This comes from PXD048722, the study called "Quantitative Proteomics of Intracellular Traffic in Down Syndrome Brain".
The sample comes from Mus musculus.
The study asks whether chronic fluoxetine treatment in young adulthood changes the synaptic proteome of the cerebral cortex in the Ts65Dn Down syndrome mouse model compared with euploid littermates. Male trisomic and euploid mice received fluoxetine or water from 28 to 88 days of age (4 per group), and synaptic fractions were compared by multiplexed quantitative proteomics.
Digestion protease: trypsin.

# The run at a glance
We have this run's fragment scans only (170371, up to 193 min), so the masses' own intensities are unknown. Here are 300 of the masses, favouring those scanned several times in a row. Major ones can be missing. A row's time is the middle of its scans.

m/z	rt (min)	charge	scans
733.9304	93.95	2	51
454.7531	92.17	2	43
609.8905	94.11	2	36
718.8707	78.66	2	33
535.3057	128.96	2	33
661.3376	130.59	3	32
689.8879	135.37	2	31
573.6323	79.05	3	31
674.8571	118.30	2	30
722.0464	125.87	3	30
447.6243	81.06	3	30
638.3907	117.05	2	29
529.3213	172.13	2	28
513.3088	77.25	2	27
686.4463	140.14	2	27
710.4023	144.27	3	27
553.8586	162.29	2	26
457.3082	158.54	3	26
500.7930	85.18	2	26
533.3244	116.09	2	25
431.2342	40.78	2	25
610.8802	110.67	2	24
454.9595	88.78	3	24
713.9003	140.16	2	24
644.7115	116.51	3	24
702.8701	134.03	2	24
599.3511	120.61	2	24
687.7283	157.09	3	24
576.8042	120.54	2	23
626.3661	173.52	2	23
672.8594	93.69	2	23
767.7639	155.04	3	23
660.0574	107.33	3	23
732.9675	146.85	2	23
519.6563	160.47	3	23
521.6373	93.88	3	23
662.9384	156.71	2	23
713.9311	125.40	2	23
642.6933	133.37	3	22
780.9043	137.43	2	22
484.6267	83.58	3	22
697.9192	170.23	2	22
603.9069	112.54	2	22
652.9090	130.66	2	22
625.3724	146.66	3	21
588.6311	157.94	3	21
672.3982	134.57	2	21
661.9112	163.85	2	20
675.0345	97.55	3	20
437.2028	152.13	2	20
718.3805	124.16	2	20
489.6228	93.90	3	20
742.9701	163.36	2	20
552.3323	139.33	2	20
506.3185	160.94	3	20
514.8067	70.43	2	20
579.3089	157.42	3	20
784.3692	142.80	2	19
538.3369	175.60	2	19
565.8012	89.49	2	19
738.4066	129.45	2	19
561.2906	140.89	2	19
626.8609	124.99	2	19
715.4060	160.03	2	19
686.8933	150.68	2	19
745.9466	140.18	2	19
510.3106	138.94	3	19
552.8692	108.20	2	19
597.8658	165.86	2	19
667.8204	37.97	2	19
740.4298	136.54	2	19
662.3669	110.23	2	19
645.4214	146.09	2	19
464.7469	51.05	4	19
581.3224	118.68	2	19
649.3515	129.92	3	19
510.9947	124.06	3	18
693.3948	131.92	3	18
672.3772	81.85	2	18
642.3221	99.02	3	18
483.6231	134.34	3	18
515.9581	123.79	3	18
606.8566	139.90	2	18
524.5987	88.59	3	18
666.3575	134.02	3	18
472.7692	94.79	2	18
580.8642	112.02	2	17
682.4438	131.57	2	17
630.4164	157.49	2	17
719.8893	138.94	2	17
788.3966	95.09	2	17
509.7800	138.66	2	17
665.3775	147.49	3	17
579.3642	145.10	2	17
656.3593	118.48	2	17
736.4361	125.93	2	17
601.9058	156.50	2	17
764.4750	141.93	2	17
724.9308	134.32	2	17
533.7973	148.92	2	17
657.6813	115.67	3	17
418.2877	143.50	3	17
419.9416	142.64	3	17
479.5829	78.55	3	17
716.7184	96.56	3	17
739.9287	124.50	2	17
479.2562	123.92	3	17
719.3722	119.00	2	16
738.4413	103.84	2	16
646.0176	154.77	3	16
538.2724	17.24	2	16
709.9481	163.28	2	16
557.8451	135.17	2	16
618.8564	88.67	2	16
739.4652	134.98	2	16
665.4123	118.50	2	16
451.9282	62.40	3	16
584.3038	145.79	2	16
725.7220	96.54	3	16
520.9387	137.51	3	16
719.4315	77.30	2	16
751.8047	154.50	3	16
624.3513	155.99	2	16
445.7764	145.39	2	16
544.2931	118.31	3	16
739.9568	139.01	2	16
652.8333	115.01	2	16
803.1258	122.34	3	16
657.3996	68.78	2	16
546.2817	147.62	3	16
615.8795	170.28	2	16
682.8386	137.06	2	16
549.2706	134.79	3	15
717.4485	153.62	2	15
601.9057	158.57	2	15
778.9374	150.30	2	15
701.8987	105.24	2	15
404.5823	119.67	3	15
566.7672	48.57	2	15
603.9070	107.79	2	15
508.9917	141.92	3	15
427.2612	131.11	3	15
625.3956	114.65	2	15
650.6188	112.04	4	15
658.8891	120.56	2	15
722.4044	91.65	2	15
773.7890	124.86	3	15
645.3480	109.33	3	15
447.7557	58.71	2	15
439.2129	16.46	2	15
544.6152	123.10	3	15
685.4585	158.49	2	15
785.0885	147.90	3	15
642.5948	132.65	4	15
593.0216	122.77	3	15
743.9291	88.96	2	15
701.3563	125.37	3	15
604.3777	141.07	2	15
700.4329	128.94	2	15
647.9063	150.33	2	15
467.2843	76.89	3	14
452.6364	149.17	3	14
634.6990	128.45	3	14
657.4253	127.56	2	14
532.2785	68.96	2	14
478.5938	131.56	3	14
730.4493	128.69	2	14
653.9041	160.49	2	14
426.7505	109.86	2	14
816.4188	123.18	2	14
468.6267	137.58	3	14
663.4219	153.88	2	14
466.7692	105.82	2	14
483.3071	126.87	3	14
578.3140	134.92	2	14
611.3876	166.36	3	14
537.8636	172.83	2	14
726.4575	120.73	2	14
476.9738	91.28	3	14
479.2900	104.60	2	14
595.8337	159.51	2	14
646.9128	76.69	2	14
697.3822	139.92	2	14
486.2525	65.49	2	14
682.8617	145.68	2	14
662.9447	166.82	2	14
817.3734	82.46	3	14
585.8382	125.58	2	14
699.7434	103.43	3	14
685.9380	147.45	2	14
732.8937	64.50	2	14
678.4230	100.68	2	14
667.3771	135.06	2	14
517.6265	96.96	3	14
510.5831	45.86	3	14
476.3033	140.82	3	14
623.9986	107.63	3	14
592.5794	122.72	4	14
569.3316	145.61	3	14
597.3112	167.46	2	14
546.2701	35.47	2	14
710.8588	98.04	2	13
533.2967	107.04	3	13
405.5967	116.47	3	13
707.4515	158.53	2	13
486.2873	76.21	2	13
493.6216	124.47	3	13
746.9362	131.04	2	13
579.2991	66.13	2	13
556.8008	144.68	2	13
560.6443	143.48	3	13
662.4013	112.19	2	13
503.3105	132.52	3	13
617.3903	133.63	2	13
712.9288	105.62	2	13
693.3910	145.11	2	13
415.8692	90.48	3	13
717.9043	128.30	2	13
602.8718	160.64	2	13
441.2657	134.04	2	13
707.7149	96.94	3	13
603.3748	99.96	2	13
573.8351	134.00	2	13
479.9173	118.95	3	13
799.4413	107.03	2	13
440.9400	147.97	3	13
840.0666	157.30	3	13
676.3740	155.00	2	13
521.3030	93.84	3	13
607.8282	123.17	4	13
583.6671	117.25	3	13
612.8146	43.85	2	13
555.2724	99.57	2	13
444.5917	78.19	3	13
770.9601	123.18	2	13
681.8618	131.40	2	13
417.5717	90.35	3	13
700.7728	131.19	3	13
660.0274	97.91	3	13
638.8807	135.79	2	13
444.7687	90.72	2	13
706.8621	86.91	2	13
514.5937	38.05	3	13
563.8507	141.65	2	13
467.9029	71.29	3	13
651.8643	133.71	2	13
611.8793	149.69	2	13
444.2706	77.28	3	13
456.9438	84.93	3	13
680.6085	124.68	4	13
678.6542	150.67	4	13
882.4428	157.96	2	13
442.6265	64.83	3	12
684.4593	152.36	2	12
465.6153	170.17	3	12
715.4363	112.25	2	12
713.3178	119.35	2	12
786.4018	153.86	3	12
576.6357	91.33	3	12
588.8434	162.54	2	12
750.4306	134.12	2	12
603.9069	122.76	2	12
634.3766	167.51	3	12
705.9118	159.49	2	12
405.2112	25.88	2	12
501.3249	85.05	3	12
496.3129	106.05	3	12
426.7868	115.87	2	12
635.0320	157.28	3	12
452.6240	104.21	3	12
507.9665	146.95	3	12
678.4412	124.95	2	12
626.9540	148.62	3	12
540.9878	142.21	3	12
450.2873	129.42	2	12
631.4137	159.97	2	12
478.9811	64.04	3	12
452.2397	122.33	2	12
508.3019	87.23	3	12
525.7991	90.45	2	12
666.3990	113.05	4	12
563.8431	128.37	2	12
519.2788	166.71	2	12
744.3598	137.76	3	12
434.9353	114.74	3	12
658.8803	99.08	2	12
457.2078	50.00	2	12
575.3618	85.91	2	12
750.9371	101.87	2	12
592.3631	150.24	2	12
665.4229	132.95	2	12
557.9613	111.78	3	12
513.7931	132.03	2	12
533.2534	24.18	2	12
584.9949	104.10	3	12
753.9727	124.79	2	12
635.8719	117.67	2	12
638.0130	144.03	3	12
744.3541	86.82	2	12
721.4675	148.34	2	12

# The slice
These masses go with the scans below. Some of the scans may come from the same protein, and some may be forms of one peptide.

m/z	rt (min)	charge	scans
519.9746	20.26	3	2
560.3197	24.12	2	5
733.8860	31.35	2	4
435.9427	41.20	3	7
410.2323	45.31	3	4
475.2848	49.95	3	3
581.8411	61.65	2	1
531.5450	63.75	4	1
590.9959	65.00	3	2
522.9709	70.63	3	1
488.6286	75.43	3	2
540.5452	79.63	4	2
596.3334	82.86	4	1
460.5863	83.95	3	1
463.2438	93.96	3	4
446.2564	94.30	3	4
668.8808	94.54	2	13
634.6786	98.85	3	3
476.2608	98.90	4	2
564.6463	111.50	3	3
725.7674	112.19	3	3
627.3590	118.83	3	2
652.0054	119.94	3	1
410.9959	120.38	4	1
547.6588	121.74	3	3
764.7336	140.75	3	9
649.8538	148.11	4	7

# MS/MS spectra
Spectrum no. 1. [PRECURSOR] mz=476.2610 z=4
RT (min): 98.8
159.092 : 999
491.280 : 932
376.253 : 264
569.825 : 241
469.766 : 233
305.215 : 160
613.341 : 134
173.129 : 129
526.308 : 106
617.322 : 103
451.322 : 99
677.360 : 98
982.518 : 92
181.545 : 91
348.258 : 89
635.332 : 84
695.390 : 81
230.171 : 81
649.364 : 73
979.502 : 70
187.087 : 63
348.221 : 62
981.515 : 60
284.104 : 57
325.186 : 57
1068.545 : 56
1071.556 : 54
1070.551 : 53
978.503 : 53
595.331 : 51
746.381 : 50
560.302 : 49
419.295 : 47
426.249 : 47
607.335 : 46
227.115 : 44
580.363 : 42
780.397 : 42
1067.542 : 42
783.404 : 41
Annotation: 159.092 is immonium W; 305.215 is whole tag; 348.258 is a1+; 376.253 is b1+; 426.249 is y4++; 451.322 is y1+; 469.766 is y5++; 491.280 is b2+; 526.308 is y6++; 569.825 is y7++; 580.363 is y2+; 613.341 is y8++; 649.364 is a3+; 677.360 is b3+; 695.390 is y3+; 746.381 is b4-H2O+
Possible sequences:
#1 [TMTpro]-ADWSSLSRDEK[TMTpro] - 0.99
Protein: Cytochrome c oxidase subunit 4 isoform 1, mitochondrial (Cox4i1, P19783)

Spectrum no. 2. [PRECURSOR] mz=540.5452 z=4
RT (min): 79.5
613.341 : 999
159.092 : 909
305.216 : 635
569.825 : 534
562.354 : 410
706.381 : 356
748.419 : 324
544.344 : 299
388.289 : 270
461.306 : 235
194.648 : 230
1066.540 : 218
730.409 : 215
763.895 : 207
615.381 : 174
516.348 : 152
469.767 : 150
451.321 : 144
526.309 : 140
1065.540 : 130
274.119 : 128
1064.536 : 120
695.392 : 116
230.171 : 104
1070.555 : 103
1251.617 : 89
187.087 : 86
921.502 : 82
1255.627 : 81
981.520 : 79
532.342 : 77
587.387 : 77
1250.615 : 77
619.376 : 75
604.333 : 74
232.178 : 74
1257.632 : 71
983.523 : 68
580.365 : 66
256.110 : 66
Relative to scan 1, this peptide measures about 257.14 Da heavier. The peaks in common include that scan's y1+, y2+, y3+, y5++, y6++, y7++ and y8++. Shifted by that mass: scan 1's b2+ to 748.419 (b4+ here).
Annotation: 159.092 is immonium W; 256.110 is int WS-H2O; 274.119 is int WS; 305.216 is whole tag; 451.321 is y1+; 469.767 is y5++; 526.309 is y6++; 544.344 is b2-H2O+; 562.354 is b2+; 569.825 is y7++; 580.365 is y2+; 604.333 is y8-H2O++; 613.341 is y8++; 615.381 is b3-H2O+; 619.376 is int K[TMTpro]AD; 695.392 is y3+; 706.381 is y9++; 730.409 is b4-H2O+; 748.419 is b4+; 763.895 is y10++; 921.502 is y5-NH3+
Possible sequences:
#1 EK[TMTpro]ADWSSLSRDEK[TMTpro] - 0.99
Protein: Cytochrome c oxidase subunit 4 isoform 1, mitochondrial (Cox4i1, P19783)

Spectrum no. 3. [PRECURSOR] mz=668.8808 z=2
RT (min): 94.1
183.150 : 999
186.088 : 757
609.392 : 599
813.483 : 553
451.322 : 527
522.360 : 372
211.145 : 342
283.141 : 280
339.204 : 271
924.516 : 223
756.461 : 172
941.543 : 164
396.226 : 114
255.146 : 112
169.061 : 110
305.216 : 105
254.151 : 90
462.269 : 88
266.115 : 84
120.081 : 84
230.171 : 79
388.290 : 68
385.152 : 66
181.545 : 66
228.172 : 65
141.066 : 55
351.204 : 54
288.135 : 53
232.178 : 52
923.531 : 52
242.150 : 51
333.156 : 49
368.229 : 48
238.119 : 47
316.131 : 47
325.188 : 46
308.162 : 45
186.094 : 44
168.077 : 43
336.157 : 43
Annotation: 120.081 is immonium F; 168.077 is b2-H2O+; 169.061 is b2-NH3+; 183.150 is int PI-CO; 186.088 is b2+; 211.145 is int PI; 242.150 is int IQ; 255.146 is a3+; 266.115 is b3-NH3+; 283.141 is b3+; 305.216 is whole tag; 325.188 is int NPI; 333.156 is int QGF; 339.204 is int PIQ; 368.229 is a4+; 396.226 is b4+; 451.322 is y1+; 462.269 is y6-H2O++; 522.360 is y2+; 609.392 is y3+; 756.461 is y4+; 813.483 is y5+; 923.531 is y6-H2O+; 924.516 is y6-NH3+; 941.543 is y6+
Possible sequences:
#1 ANPIQGFSAK[TMTpro] - 0.99
Protein: Cytochrome c oxidase subunit 4 isoform 1, mitochondrial (Cox4i1, P19783)

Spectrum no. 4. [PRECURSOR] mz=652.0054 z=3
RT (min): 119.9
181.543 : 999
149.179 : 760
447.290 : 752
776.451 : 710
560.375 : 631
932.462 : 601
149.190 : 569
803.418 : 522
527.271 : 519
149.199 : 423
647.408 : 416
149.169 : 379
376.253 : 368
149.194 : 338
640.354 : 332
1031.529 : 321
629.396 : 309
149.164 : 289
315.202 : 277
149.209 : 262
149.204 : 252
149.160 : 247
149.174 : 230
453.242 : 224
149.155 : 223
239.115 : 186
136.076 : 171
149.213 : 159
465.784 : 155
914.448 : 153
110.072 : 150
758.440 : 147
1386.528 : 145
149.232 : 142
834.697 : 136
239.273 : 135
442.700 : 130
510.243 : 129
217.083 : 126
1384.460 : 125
Annotation: 110.072 is immonium H; 136.076 is immonium Y; 217.083 is int SE; 239.115 is int TH; 376.253 is b1+; 447.290 is b2+; 510.243 is y4-NH3+; 527.271 is y4+; 560.375 is b3+; 629.396 is b4-H2O+; 640.354 is y5+; 647.408 is b4+; 758.440 is b5-H2O+; 776.451 is b5+; 803.418 is y6+; 914.448 is y7-H2O+; 932.462 is y7+; 1031.529 is y8+
Possible sequences:
#1 [TMTpro]-AALSEM[Oxidation]VEYITHNR - 0.99
Protein: Serine/threonine-protein phosphatase 2A 56 kDa regulatory subunit gamma isoform (Ppp2r5c, Q60996)

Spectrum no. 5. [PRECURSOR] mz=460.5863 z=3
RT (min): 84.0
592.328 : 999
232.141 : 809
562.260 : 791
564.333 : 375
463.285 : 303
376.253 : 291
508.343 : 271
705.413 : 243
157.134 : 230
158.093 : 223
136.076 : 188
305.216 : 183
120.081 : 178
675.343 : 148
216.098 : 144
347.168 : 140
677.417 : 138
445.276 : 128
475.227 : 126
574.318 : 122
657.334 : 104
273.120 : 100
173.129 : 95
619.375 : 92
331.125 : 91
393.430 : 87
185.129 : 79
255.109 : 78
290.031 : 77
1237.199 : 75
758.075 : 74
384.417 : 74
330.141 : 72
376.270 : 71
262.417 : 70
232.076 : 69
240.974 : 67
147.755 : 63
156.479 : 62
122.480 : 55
Annotation: 158.093 is y1-NH3+; 216.098 is int SQ; 232.141 is y2+; 273.120 is y5-NH3++; 305.216 is whole tag; 330.141 is y3-NH3+; 331.125 is int SQD; 347.168 is y3+; 376.253 is b1+; 445.276 is b2-H2O+; 463.285 is b2+; 475.227 is y4+; 562.260 is y5+; 564.333 is a3+; 574.318 is b3-H2O+; 592.328 is b3+; 657.334 is y6-H2O+; 675.343 is y6+; 677.417 is a4+; 705.413 is b4+
Possible sequences:
#1 [TMTpro]-ASELLSQDGR - 0.99
Protein: Serine/threonine-protein phosphatase 2A 56 kDa regulatory subunit gamma isoform (Ppp2r5c, Q60996)

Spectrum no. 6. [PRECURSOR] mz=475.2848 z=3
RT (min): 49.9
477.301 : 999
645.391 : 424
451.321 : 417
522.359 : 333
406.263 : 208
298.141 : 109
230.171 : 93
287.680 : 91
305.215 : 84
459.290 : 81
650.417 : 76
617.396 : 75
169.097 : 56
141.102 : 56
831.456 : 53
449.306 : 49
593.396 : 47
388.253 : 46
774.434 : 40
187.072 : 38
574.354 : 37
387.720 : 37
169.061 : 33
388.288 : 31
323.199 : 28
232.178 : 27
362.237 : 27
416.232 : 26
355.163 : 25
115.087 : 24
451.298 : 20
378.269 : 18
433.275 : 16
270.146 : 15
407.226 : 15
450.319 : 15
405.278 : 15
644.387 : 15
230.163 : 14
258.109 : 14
Annotation: 141.102 is int AP-CO; 169.061 is int EG-H2O; 169.097 is int AP; 187.072 is int EG; 258.109 is int AEG; 298.141 is int PAE; 305.215 is whole tag; 355.163 is int PAEG; 378.269 is a1+; 406.263 is b1+; 449.306 is a2+; 451.321 is y1+; 459.290 is b2-H2O+; 477.301 is b2+; 522.359 is y2+; 574.354 is b3+; 593.396 is y3+; 617.396 is a4+; 645.391 is b4+; 650.417 is y4+; 774.434 is b5+; 831.456 is b6+
Possible sequences:
#1 [TMTpro]-TAPAEGAAK[TMTpro] - 0.99
Protein: G protein-regulated inducer of neurite outgrowth 1 (Gprin1, Q3UNH4)

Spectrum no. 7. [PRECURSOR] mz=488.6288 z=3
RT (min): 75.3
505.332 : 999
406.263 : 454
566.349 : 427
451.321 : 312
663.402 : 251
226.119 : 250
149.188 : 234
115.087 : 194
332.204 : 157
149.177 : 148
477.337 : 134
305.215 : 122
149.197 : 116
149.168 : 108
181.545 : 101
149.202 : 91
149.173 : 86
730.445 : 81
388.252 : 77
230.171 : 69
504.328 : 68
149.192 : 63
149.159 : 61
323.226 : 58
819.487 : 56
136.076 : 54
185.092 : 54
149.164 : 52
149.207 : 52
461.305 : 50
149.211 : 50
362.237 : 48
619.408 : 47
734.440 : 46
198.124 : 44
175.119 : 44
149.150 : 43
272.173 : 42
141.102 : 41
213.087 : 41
Annotation: 185.092 is int PD-CO; 198.124 is int PQ-CO; 213.087 is int PD; 226.119 is int PQ; 305.215 is whole tag; 332.204 is y3++; 406.263 is b1+; 451.321 is y1+; 477.337 is a2+; 505.332 is b2+; 566.349 is y2+; 663.402 is y3+; 730.445 is b4+; 734.440 is y4+
Possible sequences:
#1 [TMTpro]-TVPQAPDK[TMTpro] - 0.99
Protein: G protein-regulated inducer of neurite outgrowth 1 (Gprin1, Q3UNH4)

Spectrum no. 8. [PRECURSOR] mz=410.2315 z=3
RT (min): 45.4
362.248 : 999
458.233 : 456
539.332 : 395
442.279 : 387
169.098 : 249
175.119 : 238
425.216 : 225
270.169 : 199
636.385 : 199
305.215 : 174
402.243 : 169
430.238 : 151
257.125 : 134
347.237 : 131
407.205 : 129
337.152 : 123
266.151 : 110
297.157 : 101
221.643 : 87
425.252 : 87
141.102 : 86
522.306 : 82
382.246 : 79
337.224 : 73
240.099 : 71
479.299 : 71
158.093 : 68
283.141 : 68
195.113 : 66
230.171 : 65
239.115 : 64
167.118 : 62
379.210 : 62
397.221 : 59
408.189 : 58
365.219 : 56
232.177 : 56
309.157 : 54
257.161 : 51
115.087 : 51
Annotation: 141.102 is int AP-CO; 158.093 is a2+; 167.118 is int PP-CO; 169.098 is int AP; 175.119 is y1+; 195.113 is int PP; 221.643 is y4++; 239.115 is b3-H2O+; 240.099 is b3-NH3+; 257.125 is b3+; 257.161 is y2-NH3+; 266.151 is int PAP; 270.169 is y5++; 297.157 is int GAPA; 337.152 is b4-NH3+; 365.219 is int PPAV; 397.221 is a5+; 407.205 is b5-H2O+; 408.189 is b5-NH3+; 425.216 is b5+; 425.252 is y4-NH3+; 442.279 is y4+; 522.306 is y11++; 539.332 is y5+; 636.385 is y6+
Possible sequences:
#1 QGAPAPAPPPAVR - 0.99
Protein: G protein-regulated inducer of neurite outgrowth 1 (Gprin1, Q3UNH4)

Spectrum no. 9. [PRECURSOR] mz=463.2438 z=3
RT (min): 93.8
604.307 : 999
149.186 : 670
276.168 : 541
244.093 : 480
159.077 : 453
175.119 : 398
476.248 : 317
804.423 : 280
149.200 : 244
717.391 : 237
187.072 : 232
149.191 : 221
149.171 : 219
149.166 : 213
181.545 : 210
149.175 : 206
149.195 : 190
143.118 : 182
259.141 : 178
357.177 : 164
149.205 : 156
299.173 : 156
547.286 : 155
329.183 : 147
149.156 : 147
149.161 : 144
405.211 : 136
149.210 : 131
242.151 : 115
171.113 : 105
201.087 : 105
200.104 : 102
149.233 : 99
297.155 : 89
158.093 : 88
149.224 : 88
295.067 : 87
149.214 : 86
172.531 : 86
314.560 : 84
Annotation: 143.118 is int GL-CO; 158.093 is y1-NH3+; 159.077 is a2+; 171.113 is int GL; 175.119 is y1+; 187.072 is b2+; 200.104 is int GAA; 201.087 is int AE; 242.151 is int LQ; 244.093 is b3+; 259.141 is y2-NH3+; 276.168 is y2+; 299.173 is int GLQ; 329.183 is a4+; 357.177 is b4+; 405.211 is y3+; 476.248 is y4+; 547.286 is y5+; 604.307 is y6+; 717.391 is y7+; 804.423 is y8+
Possible sequences:
#1 DAGLQVSLGAAETR - 0.99
Protein: G protein-regulated inducer of neurite outgrowth 1 (Gprin1, Q3UNH4)

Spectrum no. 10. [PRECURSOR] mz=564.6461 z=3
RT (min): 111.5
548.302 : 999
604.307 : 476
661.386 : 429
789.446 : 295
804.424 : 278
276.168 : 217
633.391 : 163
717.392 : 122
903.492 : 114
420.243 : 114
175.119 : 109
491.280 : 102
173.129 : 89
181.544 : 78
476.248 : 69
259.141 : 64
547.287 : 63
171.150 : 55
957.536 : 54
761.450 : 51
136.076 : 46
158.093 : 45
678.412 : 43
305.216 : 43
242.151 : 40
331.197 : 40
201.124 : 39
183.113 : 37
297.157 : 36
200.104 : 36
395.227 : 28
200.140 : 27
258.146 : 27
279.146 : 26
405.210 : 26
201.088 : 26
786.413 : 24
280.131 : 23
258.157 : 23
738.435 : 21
Against scan 9, this peptide measures about 304.21 Da heavier. Recurring here: that scan's y1+, y2+, y3+, y4+, y5+, y6+, y7+ and y8+. Moved by the same mass: that scan's b2+ to 491.280, b3+ to 548.302, b4+ to 661.386.
Annotation: 158.093 is y1-NH3+; 173.129 is int SL-CO; 175.119 is y1+; 183.113 is int SL-H2O; 200.104 is int GAA; 201.088 is int AE; 201.124 is int SL; 242.151 is int LQ; 258.146 is int SLG; 258.157 is y2-H2O+; 259.141 is y2-NH3+; 276.168 is y2+; 305.216 is whole tag; 405.210 is y3+; 420.243 is b1+; 476.248 is y4+; 491.280 is b2+; 547.287 is y5+; 548.302 is b3+; 604.307 is y6+; 633.391 is a4+; 661.386 is b4+; 717.392 is y7+; 761.450 is a5+; 786.413 is y8-H2O+; 789.446 is b5+; 804.424 is y8+; 903.492 is y9+; 957.536 is b7-H2O+
Possible sequences:
#1 [TMTpro]-DAGLQVSLGAAETR - 0.99
Protein: G protein-regulated inducer of neurite outgrowth 1 (Gprin1, Q3UNH4)

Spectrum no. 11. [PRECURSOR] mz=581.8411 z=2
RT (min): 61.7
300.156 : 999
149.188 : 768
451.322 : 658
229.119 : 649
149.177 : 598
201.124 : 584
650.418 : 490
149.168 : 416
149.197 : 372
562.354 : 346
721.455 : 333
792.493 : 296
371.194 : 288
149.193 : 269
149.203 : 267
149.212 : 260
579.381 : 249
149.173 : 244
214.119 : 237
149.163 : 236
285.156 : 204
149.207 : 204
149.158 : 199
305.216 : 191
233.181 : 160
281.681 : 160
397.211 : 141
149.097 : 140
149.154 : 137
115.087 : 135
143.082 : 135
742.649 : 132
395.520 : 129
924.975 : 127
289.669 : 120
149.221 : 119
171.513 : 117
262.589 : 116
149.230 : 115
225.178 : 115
Annotation: 115.087 is int AA-CO; 143.082 is int AA; 201.124 is a2+; 214.119 is int AAA; 229.119 is b2+; 285.156 is int AAAA; 300.156 is b3+; 305.216 is whole tag; 371.194 is b4+; 451.322 is y1+; 562.354 is y2-NH3+; 579.381 is y2+; 650.418 is y3+; 721.455 is y4+; 792.493 is y5+
Possible sequences:
#1 DLAAAAAQK[TMTpro] - 0.99
Protein: G protein-regulated inducer of neurite outgrowth 1 (Gprin1, Q3UNH4)

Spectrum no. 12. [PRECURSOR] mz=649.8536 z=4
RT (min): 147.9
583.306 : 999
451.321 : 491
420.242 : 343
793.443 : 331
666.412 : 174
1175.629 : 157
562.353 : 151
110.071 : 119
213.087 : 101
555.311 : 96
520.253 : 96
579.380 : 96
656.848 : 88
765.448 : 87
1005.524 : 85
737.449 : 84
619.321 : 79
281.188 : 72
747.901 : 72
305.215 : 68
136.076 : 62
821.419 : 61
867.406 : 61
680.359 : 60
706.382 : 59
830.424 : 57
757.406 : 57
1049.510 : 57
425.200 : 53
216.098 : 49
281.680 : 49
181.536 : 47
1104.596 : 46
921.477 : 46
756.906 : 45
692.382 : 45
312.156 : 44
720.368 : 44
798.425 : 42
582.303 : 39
Annotation: 110.071 is immonium H; 136.076 is immonium Y; 213.087 is int PD; 216.098 is int SQ; 281.680 is y2-NH3++; 305.215 is whole tag; 312.156 is int PDV; 420.242 is b1+; 451.321 is y1+; 520.253 is int PDVAH; 555.311 is a2+; 562.353 is y2-NH3+; 579.380 is y2+; 583.306 is b2+; 619.321 is int PDVAHV; 656.848 is b9++; 666.412 is y3+; 680.359 is b3+; 706.382 is b10++; 737.449 is y4+; 747.901 is b11-H2O++; 756.906 is b11++; 757.406 is b11++ isotope; 765.448 is a4+; 793.443 is b4+; 821.419 is b12-H2O++; 830.424 is b12++; 921.477 is b14-H2O++; 1005.524 is b6+; 1104.596 is b7+; 1175.629 is b8+
Possible sequences:
#1 [TMTpro]-DYPLPDVAHVTM[Oxidation]LSASQK[TMTpro] - 0.99
Protein: Cytochrome c oxidase subunit 4 isoform 1, mitochondrial (Cox4i1, P19783)

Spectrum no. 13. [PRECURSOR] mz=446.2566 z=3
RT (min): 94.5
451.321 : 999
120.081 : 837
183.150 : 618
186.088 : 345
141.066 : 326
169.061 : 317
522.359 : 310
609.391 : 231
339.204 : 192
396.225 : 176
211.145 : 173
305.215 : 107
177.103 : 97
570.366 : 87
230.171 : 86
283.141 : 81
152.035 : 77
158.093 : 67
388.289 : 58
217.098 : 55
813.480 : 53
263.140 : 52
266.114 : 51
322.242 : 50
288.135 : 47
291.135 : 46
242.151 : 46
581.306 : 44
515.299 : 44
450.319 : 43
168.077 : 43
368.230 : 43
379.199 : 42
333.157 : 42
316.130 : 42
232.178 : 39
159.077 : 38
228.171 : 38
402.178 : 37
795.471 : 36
The same neutral mass as scan 3, at another charge and at about the same time. The peaks in common include scan 3's b2+, b3+, b4+, y1+, y2+, y3+ and y5+.
Annotation: 120.081 is immonium F; 141.066 is int SA-H2O; 158.093 is a2+; 159.077 is int SA; 168.077 is b2-H2O+; 169.061 is b2-NH3+; 183.150 is int PI-CO; 186.088 is b2+; 211.145 is int PI; 242.151 is int IQ; 266.114 is b3-NH3+; 283.141 is b3+; 305.215 is whole tag; 333.157 is int QGF; 339.204 is int PIQ; 368.230 is a4+; 379.199 is b4-NH3+; 396.225 is b4+; 451.321 is y1+; 522.359 is y2+; 581.306 is b6+; 609.391 is y3+; 795.471 is y5-H2O+; 813.480 is y5+
Possible sequences:
#1 ANPIQGFSAK[TMTpro] - 0.99
Protein: Cytochrome c oxidase subunit 4 isoform 1, mitochondrial (Cox4i1, P19783)

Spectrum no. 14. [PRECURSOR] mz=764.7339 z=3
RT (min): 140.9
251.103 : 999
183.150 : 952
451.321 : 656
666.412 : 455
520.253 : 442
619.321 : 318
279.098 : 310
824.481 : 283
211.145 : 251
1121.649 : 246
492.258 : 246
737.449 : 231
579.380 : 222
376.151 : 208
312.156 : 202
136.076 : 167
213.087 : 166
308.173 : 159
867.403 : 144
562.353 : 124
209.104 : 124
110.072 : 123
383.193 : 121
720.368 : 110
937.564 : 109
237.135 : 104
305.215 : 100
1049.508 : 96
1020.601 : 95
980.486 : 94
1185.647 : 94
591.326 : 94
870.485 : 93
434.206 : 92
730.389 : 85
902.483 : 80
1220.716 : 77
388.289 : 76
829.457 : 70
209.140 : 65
Relative to scan 12, this peptide measures about 304.21 Da lighter. The peaks in common include that scan's y1+, y2+, y3+ and y4+. Shifted by that mass: scan 12's b2+ to 279.098, b3+ to 376.151.
Annotation: 110.072 is immonium H; 136.076 is immonium Y; 183.150 is int PL-CO; 209.104 is int AH; 209.140 is int HV-CO; 211.145 is int PL; 213.087 is int PD; 237.135 is int HV; 251.103 is a2+; 279.098 is b2+; 305.215 is whole tag; 308.173 is int VAH; 312.156 is int PDV; 376.151 is b3+; 383.193 is int PDVA; 451.321 is y1+; 520.253 is int PDVAH; 562.353 is y2-NH3+; 579.380 is y2+; 619.321 is int PDVAHV; 666.412 is y3+; 737.449 is y4+; 824.481 is y5+; 870.485 is y14-CH4SO++; 902.483 is y14++; 937.564 is y6+; 1020.601 is y7-CH4SO+; 1121.649 is y8-CH4SO+; 1185.647 is y8+; 1220.716 is y9-CH4SO+
Possible sequences:
#1 DYPLPDVAHVTM[Oxidation]LSASQK[TMTpro] - 0.99
Protein: Cytochrome c oxidase subunit 4 isoform 1, mitochondrial (Cox4i1, P19783)

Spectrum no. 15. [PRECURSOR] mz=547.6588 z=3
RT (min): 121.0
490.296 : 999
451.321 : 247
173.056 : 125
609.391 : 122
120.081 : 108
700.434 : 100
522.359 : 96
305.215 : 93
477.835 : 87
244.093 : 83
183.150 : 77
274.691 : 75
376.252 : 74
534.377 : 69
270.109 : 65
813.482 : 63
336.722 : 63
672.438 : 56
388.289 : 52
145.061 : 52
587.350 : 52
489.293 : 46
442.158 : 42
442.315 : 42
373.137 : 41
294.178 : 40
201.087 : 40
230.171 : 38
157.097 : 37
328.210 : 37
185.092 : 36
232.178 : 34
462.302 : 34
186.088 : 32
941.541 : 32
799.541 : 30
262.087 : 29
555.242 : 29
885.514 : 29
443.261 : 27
Compared with scan 13, the neutral mass is about 304.21 Da heavier. The peaks in common include scan 13's y1+, y2+, y3+ and y5+. Shifted by that mass: that scan's b2+ to 490.296, b3+ to 587.350, b4+ to 700.434, b6+ to 885.514.
Annotation: 120.081 is immonium F; 186.088 is int QG; 305.215 is whole tag; 376.252 is b1+; 451.321 is y1+; 462.302 is a2+; 490.296 is b2+; 522.359 is y2+; 587.350 is b3+; 609.391 is y3+; 672.438 is a4+; 700.434 is b4+; 813.482 is y5+; 885.514 is b6+; 941.541 is y6+
Possible sequences:
#1 [TMTpro]-ANPIQGFSAK[TMTpro] - 0.99
Protein: Cytochrome c oxidase subunit 4 isoform 1, mitochondrial (Cox4i1, P19783)

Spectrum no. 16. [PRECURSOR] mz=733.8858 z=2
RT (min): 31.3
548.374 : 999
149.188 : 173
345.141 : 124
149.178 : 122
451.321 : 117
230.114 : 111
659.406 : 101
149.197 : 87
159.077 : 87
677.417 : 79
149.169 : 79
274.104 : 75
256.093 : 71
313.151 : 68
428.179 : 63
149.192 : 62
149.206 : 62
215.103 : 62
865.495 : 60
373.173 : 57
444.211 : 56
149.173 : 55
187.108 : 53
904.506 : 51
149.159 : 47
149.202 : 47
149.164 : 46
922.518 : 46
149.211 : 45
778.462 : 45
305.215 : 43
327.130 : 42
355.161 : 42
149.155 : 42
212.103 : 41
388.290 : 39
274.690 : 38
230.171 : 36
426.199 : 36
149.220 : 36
Annotation: 159.077 is int TG; 187.108 is a2+; 212.103 is int TGA-H2O; 215.103 is b2+; 230.114 is int TGA; 256.093 is int DTG-H2O; 274.104 is int DTG; 305.215 is whole tag; 345.141 is int DTGA; 355.161 is b4-H2O+; 373.173 is b4+; 426.199 is b5-H2O+; 444.211 is b5+; 451.321 is y1+; 548.374 is y2+; 659.406 is y3-H2O+; 677.417 is y3+; 778.462 is y4+; 865.495 is y5+; 904.506 is y6-H2O+; 922.518 is y6+
Possible sequences:
#1 VDTGATGSTEPK[TMTpro] - 0.99
Protein: G protein-regulated inducer of neurite outgrowth 1 (Gprin1, Q3UNH4)

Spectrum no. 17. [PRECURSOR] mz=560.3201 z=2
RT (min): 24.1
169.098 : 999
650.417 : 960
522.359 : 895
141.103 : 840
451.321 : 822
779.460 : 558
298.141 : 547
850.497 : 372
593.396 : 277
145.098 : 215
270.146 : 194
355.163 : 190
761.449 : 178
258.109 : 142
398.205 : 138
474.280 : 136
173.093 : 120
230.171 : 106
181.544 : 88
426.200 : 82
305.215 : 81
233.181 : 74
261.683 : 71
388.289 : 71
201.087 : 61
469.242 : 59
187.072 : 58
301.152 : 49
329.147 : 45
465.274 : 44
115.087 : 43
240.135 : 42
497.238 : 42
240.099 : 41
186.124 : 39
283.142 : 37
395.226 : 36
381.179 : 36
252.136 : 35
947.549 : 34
Compared with scan 6, this peptide measures about 304.21 Da lighter. Recurring here: that scan's y1+, y2+, y3+ and y4+. Moved by the same mass: scan 6's b2+ to 173.093, b3+ to 270.146.
Annotation: 141.103 is int AP-CO; 145.098 is a2+; 169.098 is int AP; 173.093 is b2+; 187.072 is int EG; 201.087 is int AE; 240.099 is int AEG-H2O; 240.135 is int APA; 252.136 is b3-H2O+; 258.109 is int AEG; 270.146 is b3+; 298.141 is int PAE; 305.215 is whole tag; 329.147 is int AEGA; 355.163 is int PAEG; 426.200 is int PAEGA; 451.321 is y1+; 465.274 is y7-H2O++; 474.280 is y7++; 497.238 is int PAEGAA; 522.359 is y2+; 593.396 is y3+; 650.417 is y4+; 761.449 is y5-H2O+; 779.460 is y5+; 850.497 is y6+; 947.549 is y7+
Possible sequences:
#1 TAPAEGAAK[TMTpro] - 0.99
Protein: G protein-regulated inducer of neurite outgrowth 1 (Gprin1, Q3UNH4)

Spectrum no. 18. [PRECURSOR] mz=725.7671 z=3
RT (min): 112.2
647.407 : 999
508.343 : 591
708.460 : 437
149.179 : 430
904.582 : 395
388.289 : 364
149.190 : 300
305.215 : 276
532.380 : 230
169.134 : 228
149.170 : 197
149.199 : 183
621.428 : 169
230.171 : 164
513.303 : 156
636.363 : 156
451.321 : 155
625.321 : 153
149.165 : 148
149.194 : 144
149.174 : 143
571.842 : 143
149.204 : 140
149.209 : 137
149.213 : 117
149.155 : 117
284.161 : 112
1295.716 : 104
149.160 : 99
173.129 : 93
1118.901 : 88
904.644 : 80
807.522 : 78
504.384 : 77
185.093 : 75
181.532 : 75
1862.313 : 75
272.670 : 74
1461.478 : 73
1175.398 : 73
Annotation: 284.161 is int PVS; 305.215 is whole tag; 451.321 is y1+; 504.384 is a2+; 508.343 is y2+; 513.303 is b7-H2O++; 532.380 is b2+; 571.842 is b8++; 621.428 is y3+; 625.321 is int PPTTVE; 636.363 is b9++; 647.407 is b3+; 708.460 is y4+; 807.522 is y5+; 904.582 is y6+
Possible sequences:
#1 K[TMTpro]VDPPTTVEPVSLGK[TMTpro] - 0.90
#2 [TMTpro]-KVDPPTTVEPVSLGK[TMTpro] - 0.10
Too few site-determining ions to place the modification firmly.
Protein: G protein-regulated inducer of neurite outgrowth 1 (Gprin1, Q3UNH4)

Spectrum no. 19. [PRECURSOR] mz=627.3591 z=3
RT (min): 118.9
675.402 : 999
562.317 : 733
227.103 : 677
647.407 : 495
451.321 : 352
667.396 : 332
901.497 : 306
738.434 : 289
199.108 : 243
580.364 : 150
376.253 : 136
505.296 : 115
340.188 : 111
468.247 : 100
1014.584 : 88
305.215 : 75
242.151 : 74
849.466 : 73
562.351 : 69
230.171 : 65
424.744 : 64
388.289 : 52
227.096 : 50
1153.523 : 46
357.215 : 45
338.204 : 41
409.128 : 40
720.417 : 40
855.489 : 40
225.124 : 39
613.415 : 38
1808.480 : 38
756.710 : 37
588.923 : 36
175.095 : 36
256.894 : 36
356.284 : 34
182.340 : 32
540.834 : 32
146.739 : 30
Annotation: 199.108 is int PE-CO; 227.103 is int PE; 242.151 is int LQ; 305.215 is whole tag; 340.188 is int IPE; 376.253 is b1+; 424.744 is y5-H2O++; 451.321 is y1+; 468.247 is int PELQ; 505.296 is b2+; 562.317 is b3+; 562.351 is y2-H2O+; 580.364 is y2+; 647.407 is a4+; 667.396 is y3+; 675.402 is b4+; 720.417 is y4-H2O+; 738.434 is y4+; 849.466 is y5-NH3+; 901.497 is b6+; 1014.584 is b7+
Possible sequences:
#1 [TMTpro]-AEGIPELQASEK[TMTpro] - 0.99
Protein: G protein-regulated inducer of neurite outgrowth 1 (Gprin1, Q3UNH4)

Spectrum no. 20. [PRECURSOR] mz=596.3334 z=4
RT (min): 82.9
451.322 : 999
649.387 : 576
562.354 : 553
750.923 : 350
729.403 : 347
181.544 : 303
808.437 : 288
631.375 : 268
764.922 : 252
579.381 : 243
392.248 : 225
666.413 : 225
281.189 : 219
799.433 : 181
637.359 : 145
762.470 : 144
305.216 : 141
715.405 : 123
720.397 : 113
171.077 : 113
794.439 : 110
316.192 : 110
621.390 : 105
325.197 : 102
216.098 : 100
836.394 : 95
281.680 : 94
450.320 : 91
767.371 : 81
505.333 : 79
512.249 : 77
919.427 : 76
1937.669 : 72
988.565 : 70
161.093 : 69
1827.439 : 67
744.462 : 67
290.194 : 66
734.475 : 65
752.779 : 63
Annotation: 216.098 is int SQ; 281.680 is y2-NH3++; 290.194 is y2++; 305.216 is whole tag; 325.197 is y3-NH3++; 392.248 is b1+; 451.322 is y1+; 505.333 is b2+; 512.249 is int PERE; 562.354 is b3+; 579.381 is y2+; 621.390 is a4+; 631.375 is b4-H2O+; 637.359 is b9++; 649.387 is b4+; 666.413 is y3+; 720.397 is b11-H2O++; 729.403 is b11++; 734.475 is a5+; 744.462 is b5-H2O+; 762.470 is b5+; 764.922 is b12++; 799.433 is b13-H2O++; 808.437 is b13++; 988.565 is b7+
Possible sequences:
#1 [TMTpro]-SIGSLPEREPSASTSQK[TMTpro] - 0.99
Protein: G protein-regulated inducer of neurite outgrowth 1 (Gprin1, Q3UNH4)

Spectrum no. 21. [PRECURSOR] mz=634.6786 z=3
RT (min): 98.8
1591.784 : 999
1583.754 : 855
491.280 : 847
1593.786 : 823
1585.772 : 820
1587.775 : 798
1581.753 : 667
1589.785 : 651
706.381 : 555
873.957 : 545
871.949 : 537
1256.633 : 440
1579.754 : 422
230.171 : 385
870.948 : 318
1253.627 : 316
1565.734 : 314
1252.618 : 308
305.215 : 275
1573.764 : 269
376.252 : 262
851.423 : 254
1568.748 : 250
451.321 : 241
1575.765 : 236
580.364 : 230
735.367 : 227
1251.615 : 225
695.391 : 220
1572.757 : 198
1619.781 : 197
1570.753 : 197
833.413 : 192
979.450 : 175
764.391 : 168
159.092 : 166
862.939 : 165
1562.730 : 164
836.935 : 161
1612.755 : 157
Same neutral mass as scan 1, at another charge and at about the same time. Recurring here: scan 1's b1+, b2+, y1+, y2+ and y3+.
Annotation: 159.092 is immonium W; 305.215 is whole tag; 376.252 is b1+; 451.321 is y1+; 491.280 is b2+; 580.364 is y2+; 695.391 is y3+; 706.381 is y9++; 764.391 is b4+; 833.413 is b5-H2O+; 851.423 is b5+
Possible sequences:
#1 [TMTpro]-ADWSSLSRDEK[TMTpro] - 0.99
Protein: Cytochrome c oxidase subunit 4 isoform 1, mitochondrial (Cox4i1, P19783)

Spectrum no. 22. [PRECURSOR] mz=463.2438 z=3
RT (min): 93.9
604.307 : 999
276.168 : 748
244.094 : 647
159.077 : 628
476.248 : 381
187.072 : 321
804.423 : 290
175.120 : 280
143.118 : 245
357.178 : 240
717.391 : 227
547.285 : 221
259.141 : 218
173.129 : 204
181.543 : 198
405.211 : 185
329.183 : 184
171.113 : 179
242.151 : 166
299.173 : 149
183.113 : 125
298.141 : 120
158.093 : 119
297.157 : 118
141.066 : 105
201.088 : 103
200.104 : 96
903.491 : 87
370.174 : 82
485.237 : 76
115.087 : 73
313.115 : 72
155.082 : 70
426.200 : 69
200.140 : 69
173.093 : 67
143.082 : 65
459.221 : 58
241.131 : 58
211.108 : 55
The same precursor as scan 9 and at about the same time. Recurring here: that scan's y1+, y2+, y3+, y4+, y5+, y6+, y7+ and y8+.
Annotation: 115.087 is int AA-CO; 143.082 is int AA; 143.118 is int GL-CO; 158.093 is y1-NH3+; 159.077 is a2+; 171.113 is int GL; 173.093 is int AE-CO; 175.120 is y1+; 187.072 is b2+; 200.104 is int GAA; 201.088 is int AE; 242.151 is int LQ; 244.094 is b3+; 259.141 is y2-NH3+; 276.168 is y2+; 299.173 is int GLQ; 329.183 is a4+; 357.178 is b4+; 405.211 is y3+; 459.221 is y4-NH3+; 476.248 is y4+; 485.237 is b5+; 547.285 is y5+; 604.307 is y6+; 717.391 is y7+; 804.423 is y8+; 903.491 is y9+
Possible sequences:
#1 DAGLQVSLGAAETR - 0.99
Protein: G protein-regulated inducer of neurite outgrowth 1 (Gprin1, Q3UNH4)

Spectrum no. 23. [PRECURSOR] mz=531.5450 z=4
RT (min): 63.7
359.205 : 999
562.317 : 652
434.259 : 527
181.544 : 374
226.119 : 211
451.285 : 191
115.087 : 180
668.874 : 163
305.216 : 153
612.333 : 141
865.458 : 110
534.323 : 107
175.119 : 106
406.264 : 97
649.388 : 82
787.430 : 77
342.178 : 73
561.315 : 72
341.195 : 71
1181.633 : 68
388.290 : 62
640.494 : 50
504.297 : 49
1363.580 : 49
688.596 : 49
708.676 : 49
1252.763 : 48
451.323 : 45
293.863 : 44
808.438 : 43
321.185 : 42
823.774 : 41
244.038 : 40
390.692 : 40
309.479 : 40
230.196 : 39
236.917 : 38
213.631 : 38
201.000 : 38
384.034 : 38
Annotation: 175.119 is y1+; 226.119 is int QP; 305.216 is whole tag; 341.195 is y3-H2O+; 342.178 is y3-NH3+; 359.205 is y3+; 406.264 is a1+; 434.259 is b1+; 504.297 is y6++; 534.323 is a2+; 562.317 is b2+; 612.333 is y8++; 649.388 is int SEK[TMTpro]; 668.874 is y9++; 787.430 is b4+
Possible sequences:
#1 [TMTpro]-EQPQLSEK[TMTpro]TDPSR - 0.99
Protein: G protein-regulated inducer of neurite outgrowth 1 (Gprin1, Q3UNH4)

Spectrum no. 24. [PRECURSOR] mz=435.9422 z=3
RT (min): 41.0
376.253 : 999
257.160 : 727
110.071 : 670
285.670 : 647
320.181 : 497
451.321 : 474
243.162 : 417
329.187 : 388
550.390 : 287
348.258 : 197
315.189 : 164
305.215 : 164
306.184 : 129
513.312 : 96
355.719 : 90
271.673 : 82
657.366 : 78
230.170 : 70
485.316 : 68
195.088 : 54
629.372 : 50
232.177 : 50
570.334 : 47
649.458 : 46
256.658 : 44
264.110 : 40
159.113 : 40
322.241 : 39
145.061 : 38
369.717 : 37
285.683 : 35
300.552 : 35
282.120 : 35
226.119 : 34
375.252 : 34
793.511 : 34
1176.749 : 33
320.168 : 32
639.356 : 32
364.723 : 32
Annotation: 110.071 is immonium H; 145.061 is int GS; 195.088 is int HG; 257.160 is b2++; 264.110 is int HGS-H2O; 282.120 is int HGS; 285.670 is b3++; 305.215 is whole tag; 320.181 is b4-H2O++; 329.187 is b4++; 348.258 is a1+; 369.717 is b5-H2O++; 376.253 is b1+; 451.321 is y1+; 485.316 is a2+; 513.312 is b2+; 550.390 is y2+; 570.334 is b3+; 629.372 is a4+; 639.356 is b4-H2O+; 649.458 is y3+; 657.366 is b4+; 793.511 is y5+
Possible sequences:
#1 [TMTpro]-AHGSVVK[TMTpro] - 0.99
Protein: Cytochrome c oxidase subunit 4 isoform 1, mitochondrial (Cox4i1, P19783)

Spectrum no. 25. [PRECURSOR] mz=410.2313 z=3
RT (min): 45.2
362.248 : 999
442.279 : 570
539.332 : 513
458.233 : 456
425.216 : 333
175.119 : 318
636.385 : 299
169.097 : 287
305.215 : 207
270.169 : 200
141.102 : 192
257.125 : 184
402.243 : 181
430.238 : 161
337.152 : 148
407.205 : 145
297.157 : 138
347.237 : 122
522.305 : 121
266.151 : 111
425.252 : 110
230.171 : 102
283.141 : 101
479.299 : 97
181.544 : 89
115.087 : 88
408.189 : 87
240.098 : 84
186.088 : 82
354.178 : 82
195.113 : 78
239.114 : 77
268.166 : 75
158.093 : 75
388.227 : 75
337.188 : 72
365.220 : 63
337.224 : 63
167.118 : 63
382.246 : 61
The same precursor as scan 8 and at about the same time. Shared peaks include scan 8's b3+, b5+, y1+, y4+, y5+, y5++, y6+ and y11++.
Annotation: 141.102 is int AP-CO; 158.093 is a2+; 167.118 is int PP-CO; 169.097 is int AP; 175.119 is y1+; 186.088 is b2+; 195.113 is int PP; 239.114 is b3-H2O+; 240.098 is b3-NH3+; 257.125 is b3+; 266.151 is int PAP; 268.166 is int PAV; 270.169 is y5++; 297.157 is int GAPA; 337.152 is b4-NH3+; 337.188 is int APAP; 354.178 is b4+; 365.220 is int PPAV; 407.205 is b5-H2O+; 408.189 is b5-NH3+; 425.216 is b5+; 425.252 is y4-NH3+; 442.279 is y4+; 522.305 is y11++; 539.332 is y5+; 636.385 is y6+
Possible sequences:
#1 QGAPAPAPPPAVR - 0.99
Protein: G protein-regulated inducer of neurite outgrowth 1 (Gprin1, Q3UNH4)

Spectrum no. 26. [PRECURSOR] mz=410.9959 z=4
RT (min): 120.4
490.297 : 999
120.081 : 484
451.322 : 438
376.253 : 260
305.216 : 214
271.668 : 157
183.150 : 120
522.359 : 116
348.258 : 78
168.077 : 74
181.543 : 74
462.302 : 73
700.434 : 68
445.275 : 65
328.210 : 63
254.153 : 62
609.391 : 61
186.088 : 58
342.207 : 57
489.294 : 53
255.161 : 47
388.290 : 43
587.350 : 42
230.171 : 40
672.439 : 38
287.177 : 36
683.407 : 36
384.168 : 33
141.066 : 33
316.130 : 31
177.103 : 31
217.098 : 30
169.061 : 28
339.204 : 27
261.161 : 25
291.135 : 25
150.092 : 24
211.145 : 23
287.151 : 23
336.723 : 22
Same neutral mass as scan 15, in a different charge state. Shared peaks include that scan's b1+, b2+, b3+, b4+, y1+, y2+ and y3+.
Annotation: 120.081 is immonium F; 183.150 is int PI-CO; 186.088 is int QG; 211.145 is int PI; 305.216 is whole tag; 339.204 is int PIQ; 348.258 is a1+; 376.253 is b1+; 451.322 is y1+; 462.302 is a2+; 490.297 is b2+; 522.359 is y2+; 587.350 is b3+; 609.391 is y3+; 672.439 is a4+; 683.407 is b4-NH3+; 700.434 is b4+
Possible sequences:
#1 [TMTpro]-ANPIQGFSAK[TMTpro] - 0.99
Protein: Cytochrome c oxidase subunit 4 isoform 1, mitochondrial (Cox4i1, P19783)

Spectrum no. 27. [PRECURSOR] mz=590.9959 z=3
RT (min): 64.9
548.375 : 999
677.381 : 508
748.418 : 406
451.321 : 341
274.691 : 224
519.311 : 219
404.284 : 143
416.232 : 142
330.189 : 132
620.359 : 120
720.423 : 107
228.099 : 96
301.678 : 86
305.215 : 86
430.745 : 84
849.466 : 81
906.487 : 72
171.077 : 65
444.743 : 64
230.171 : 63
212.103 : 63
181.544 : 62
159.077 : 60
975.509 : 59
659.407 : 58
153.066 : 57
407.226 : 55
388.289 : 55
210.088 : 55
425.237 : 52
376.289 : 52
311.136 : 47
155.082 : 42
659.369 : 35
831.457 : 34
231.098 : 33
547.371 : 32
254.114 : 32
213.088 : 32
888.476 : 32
Against scan 16, this peptide measures about 304.21 Da heavier. Recurring here: that scan's y1+ and y2+. Shifted by that mass: that scan's b2+ to 519.311, b4+ to 677.381, b5+ to 748.418.
Annotation: 159.077 is int TG; 213.088 is int TE-H2O; 231.098 is int TE; 274.691 is y2++; 305.215 is whole tag; 376.289 is a1+; 404.284 is b1+; 451.321 is y1+; 519.311 is b2+; 548.375 is y2+; 620.359 is b3+; 659.369 is b4-H2O+; 659.407 is y3-H2O+; 677.381 is b4+; 720.423 is a5+; 748.418 is b5+; 831.457 is b6-H2O+; 849.466 is b6+; 888.476 is b7-H2O+; 906.487 is b7+; 975.509 is b8-H2O+
Possible sequences:
#1 [TMTpro]-VDTGATGSTEPK[TMTpro] - 0.99
Protein: G protein-regulated inducer of neurite outgrowth 1 (Gprin1, Q3UNH4)

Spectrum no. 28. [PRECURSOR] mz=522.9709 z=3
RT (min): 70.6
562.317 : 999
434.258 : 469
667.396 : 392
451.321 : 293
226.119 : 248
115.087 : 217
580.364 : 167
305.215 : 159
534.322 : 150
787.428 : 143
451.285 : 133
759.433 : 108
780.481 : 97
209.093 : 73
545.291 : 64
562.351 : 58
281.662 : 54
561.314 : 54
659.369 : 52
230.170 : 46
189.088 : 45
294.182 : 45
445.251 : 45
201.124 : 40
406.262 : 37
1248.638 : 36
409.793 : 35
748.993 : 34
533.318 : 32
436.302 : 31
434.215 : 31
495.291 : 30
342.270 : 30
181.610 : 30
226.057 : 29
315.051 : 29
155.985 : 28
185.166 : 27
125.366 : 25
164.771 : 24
Compared with scan 23, the neutral mass is about 556.26 Da lighter. Recurring here: that scan's b1+, b2+ and b4+.
Annotation: 201.124 is int LS; 226.119 is int QP; 305.215 is whole tag; 406.262 is a1+; 434.258 is b1+; 451.321 is y1+; 534.322 is a2+; 545.291 is b2-NH3+; 562.317 is b2+; 562.351 is y2-H2O+; 580.364 is y2+; 659.369 is b3+; 667.396 is y3+; 759.433 is a4+; 780.481 is y4+; 787.428 is b4+
Possible sequences:
#1 [TMTpro]-EQPQLSEK[TMTpro] - 0.99
Protein: G protein-regulated inducer of neurite outgrowth 1 (Gprin1, Q3UNH4)

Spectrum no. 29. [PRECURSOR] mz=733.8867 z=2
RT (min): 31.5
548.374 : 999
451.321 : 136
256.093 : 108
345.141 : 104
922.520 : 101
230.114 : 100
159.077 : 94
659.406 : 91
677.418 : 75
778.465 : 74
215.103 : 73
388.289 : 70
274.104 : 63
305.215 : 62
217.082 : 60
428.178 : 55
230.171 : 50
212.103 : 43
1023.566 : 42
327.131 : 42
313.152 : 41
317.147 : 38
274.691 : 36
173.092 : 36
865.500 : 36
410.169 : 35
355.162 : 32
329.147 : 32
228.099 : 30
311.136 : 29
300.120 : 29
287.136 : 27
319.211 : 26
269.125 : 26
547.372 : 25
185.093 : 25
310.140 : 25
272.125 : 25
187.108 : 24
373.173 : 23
Same precursor as scan 16 and at about the same time. Recurring here: that scan's b2+, b4+, y1+, y2+, y3+, y4+, y5+ and y6+.
Annotation: 159.077 is int TG; 173.092 is int AT; 187.108 is a2+; 212.103 is int TGA-H2O; 215.103 is b2+; 217.082 is int DT; 230.114 is int TGA; 256.093 is int DTG-H2O; 274.104 is int DTG; 287.136 is int GATG; 305.215 is whole tag; 317.147 is int ATGS; 345.141 is int DTGA; 355.162 is b4-H2O+; 373.173 is b4+; 451.321 is y1+; 548.374 is y2+; 659.406 is y3-H2O+; 677.418 is y3+; 778.465 is y4+; 865.500 is y5+; 922.520 is y6+; 1023.566 is y7+
Possible sequences:
#1 VDTGATGSTEPK[TMTpro] - 0.99
Protein: G protein-regulated inducer of neurite outgrowth 1 (Gprin1, Q3UNH4)

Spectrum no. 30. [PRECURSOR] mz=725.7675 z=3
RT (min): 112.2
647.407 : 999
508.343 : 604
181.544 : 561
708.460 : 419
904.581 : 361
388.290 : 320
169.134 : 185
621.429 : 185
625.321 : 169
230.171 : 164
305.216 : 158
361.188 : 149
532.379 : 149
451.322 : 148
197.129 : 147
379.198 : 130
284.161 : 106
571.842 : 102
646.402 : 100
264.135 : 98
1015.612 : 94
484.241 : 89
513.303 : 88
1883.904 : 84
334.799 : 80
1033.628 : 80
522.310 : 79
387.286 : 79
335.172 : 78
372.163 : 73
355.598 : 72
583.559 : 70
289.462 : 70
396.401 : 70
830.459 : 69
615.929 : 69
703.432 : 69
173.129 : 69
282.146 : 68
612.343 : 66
The same precursor as scan 18 and at about the same time. Recurring here: scan 18's b2+, b3+, b8++, y1+, y2+, y3+, y4+ and y6+.
Annotation: 169.134 is int PV-CO; 197.129 is int PV; 284.161 is int PVS; 305.216 is whole tag; 451.322 is y1+; 508.343 is y2+; 513.303 is b7-H2O++; 522.310 is b7++; 532.379 is b2+; 571.842 is b8++; 621.429 is y3+; 625.321 is int PPTTVE; 647.407 is b3+; 708.460 is y4+; 904.581 is y6+; 1015.612 is y7-H2O+; 1033.628 is y7+
Possible sequences:
#1 K[TMTpro]VDPPTTVEPVSLGK[TMTpro] - 0.90
#2 [TMTpro]-KVDPPTTVEPVSLGK[TMTpro] - 0.05
Too few site-determining ions to place the modification firmly.
Protein: G protein-regulated inducer of neurite outgrowth 1 (Gprin1, Q3UNH4)

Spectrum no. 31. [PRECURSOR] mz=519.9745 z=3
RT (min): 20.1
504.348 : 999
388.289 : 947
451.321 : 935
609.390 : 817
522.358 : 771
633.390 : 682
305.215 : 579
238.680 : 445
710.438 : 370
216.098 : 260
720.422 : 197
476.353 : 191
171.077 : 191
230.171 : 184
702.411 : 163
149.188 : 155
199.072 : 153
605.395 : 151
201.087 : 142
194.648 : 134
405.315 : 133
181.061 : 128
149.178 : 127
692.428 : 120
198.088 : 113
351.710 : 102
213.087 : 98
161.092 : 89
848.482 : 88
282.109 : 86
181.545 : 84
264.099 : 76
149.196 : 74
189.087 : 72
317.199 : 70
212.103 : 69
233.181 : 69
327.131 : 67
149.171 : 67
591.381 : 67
Annotation: 161.092 is int TS-CO; 171.077 is int TS-H2O; 189.087 is int TS; 198.088 is int SQ-H2O; 201.087 is int AE; 216.098 is int SQ; 305.215 is whole tag; 317.199 is b3++; 351.710 is b4-H2O++; 405.315 is a1+; 451.321 is y1+; 476.353 is a2+; 504.348 is b2+; 522.358 is y2+; 591.381 is y3-H2O+; 605.395 is a3+; 609.390 is y3+; 633.390 is b3+; 692.428 is y4-H2O+; 702.411 is b4-H2O+; 710.438 is y4+; 720.422 is b4+; 848.482 is b5+
Possible sequences:
#1 K[TMTpro]AESQTSAK[TMTpro] - 0.95
Protein: G protein-regulated inducer of neurite outgrowth 1 (Gprin1, Q3UNH4)

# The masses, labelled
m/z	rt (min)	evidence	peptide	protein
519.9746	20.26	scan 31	K[TMTpro]AESQTSAK[TMTpro]	Gprin1
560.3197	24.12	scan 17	TAPAEGAAK[TMTpro]	Gprin1
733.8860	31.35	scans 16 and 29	VDTGATGSTEPK[TMTpro]	Gprin1
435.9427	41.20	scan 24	[TMTpro]-AHGSVVK[TMTpro]	Cox4i1
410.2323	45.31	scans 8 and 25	QGAPAPAPPPAVR	Gprin1
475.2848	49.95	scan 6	[TMTpro]-TAPAEGAAK[TMTpro]	Gprin1
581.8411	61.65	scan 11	DLAAAAAQK[TMTpro]	Gprin1
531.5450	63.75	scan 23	[TMTpro]-EQPQLSEK[TMTpro]TDPSR	Gprin1
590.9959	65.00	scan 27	[TMTpro]-VDTGATGSTEPK[TMTpro]	Gprin1
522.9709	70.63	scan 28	[TMTpro]-EQPQLSEK[TMTpro]	Gprin1
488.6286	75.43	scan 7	[TMTpro]-TVPQAPDK[TMTpro]	Gprin1
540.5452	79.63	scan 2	EK[TMTpro]ADWSSLSRDEK[TMTpro]	Cox4i1
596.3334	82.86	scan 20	[TMTpro]-SIGSLPEREPSASTSQK[TMTpro]	Gprin1
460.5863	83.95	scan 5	[TMTpro]-ASELLSQDGR	Ppp2r5c
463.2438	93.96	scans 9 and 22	DAGLQVSLGAAETR	Gprin1
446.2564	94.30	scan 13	ANPIQGFSAK[TMTpro]	Cox4i1
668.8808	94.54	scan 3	ANPIQGFSAK[TMTpro]	Cox4i1
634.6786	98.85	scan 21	[TMTpro]-ADWSSLSRDEK[TMTpro]	Cox4i1
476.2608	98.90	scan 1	[TMTpro]-ADWSSLSRDEK[TMTpro]	Cox4i1
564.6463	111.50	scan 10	[TMTpro]-DAGLQVSLGAAETR	Gprin1
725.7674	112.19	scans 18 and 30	K[TMTpro]VDPPTTVEPVSLGK[TMTpro] (site uncertain)	Gprin1
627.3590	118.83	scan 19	[TMTpro]-AEGIPELQASEK[TMTpro]	Gprin1
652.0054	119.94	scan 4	[TMTpro]-AALSEM[Oxidation]VEYITHNR	Ppp2r5c
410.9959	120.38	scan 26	[TMTpro]-ANPIQGFSAK[TMTpro]	Cox4i1
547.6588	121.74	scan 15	[TMTpro]-ANPIQGFSAK[TMTpro]	Cox4i1
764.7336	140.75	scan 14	DYPLPDVAHVTM[Oxidation]LSASQK[TMTpro]	Cox4i1
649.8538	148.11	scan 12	[TMTpro]-DYPLPDVAHVTM[Oxidation]LSASQK[TMTpro]	Cox4i1

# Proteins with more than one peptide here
- Scans 1, 2, 3, 12, 13, 14, 15, 21, 24 and 26: 5 peptides of Cytochrome c oxidase subunit 4 isoform 1, mitochondrial (Cox4i1, P19783). These scans cover residues 23-29, 43-60, 66-78 and 150-159 of its 169 residues.
- Scans 4 and 5: 2 peptides of Serine/threonine-protein phosphatase 2A 56 kDa regulatory subunit gamma isoform (Ppp2r5c, Q60996). These scans cover residues 71-84 and 515-524 of its 524 residues.
- Scans 6, 7, 8, 9, 10, 11, 16, 17, 18, 19, 20, 22, 23, 25, 27, 28, 29, 30 and 31: 12 peptides of G protein-regulated inducer of neurite outgrowth 1 (Gprin1, Q3UNH4). These scans cover residues 531-542, 551-562, 588-615, 625-641, 665-690, 774-787, 874-886 and 897-905 of its 932 residues.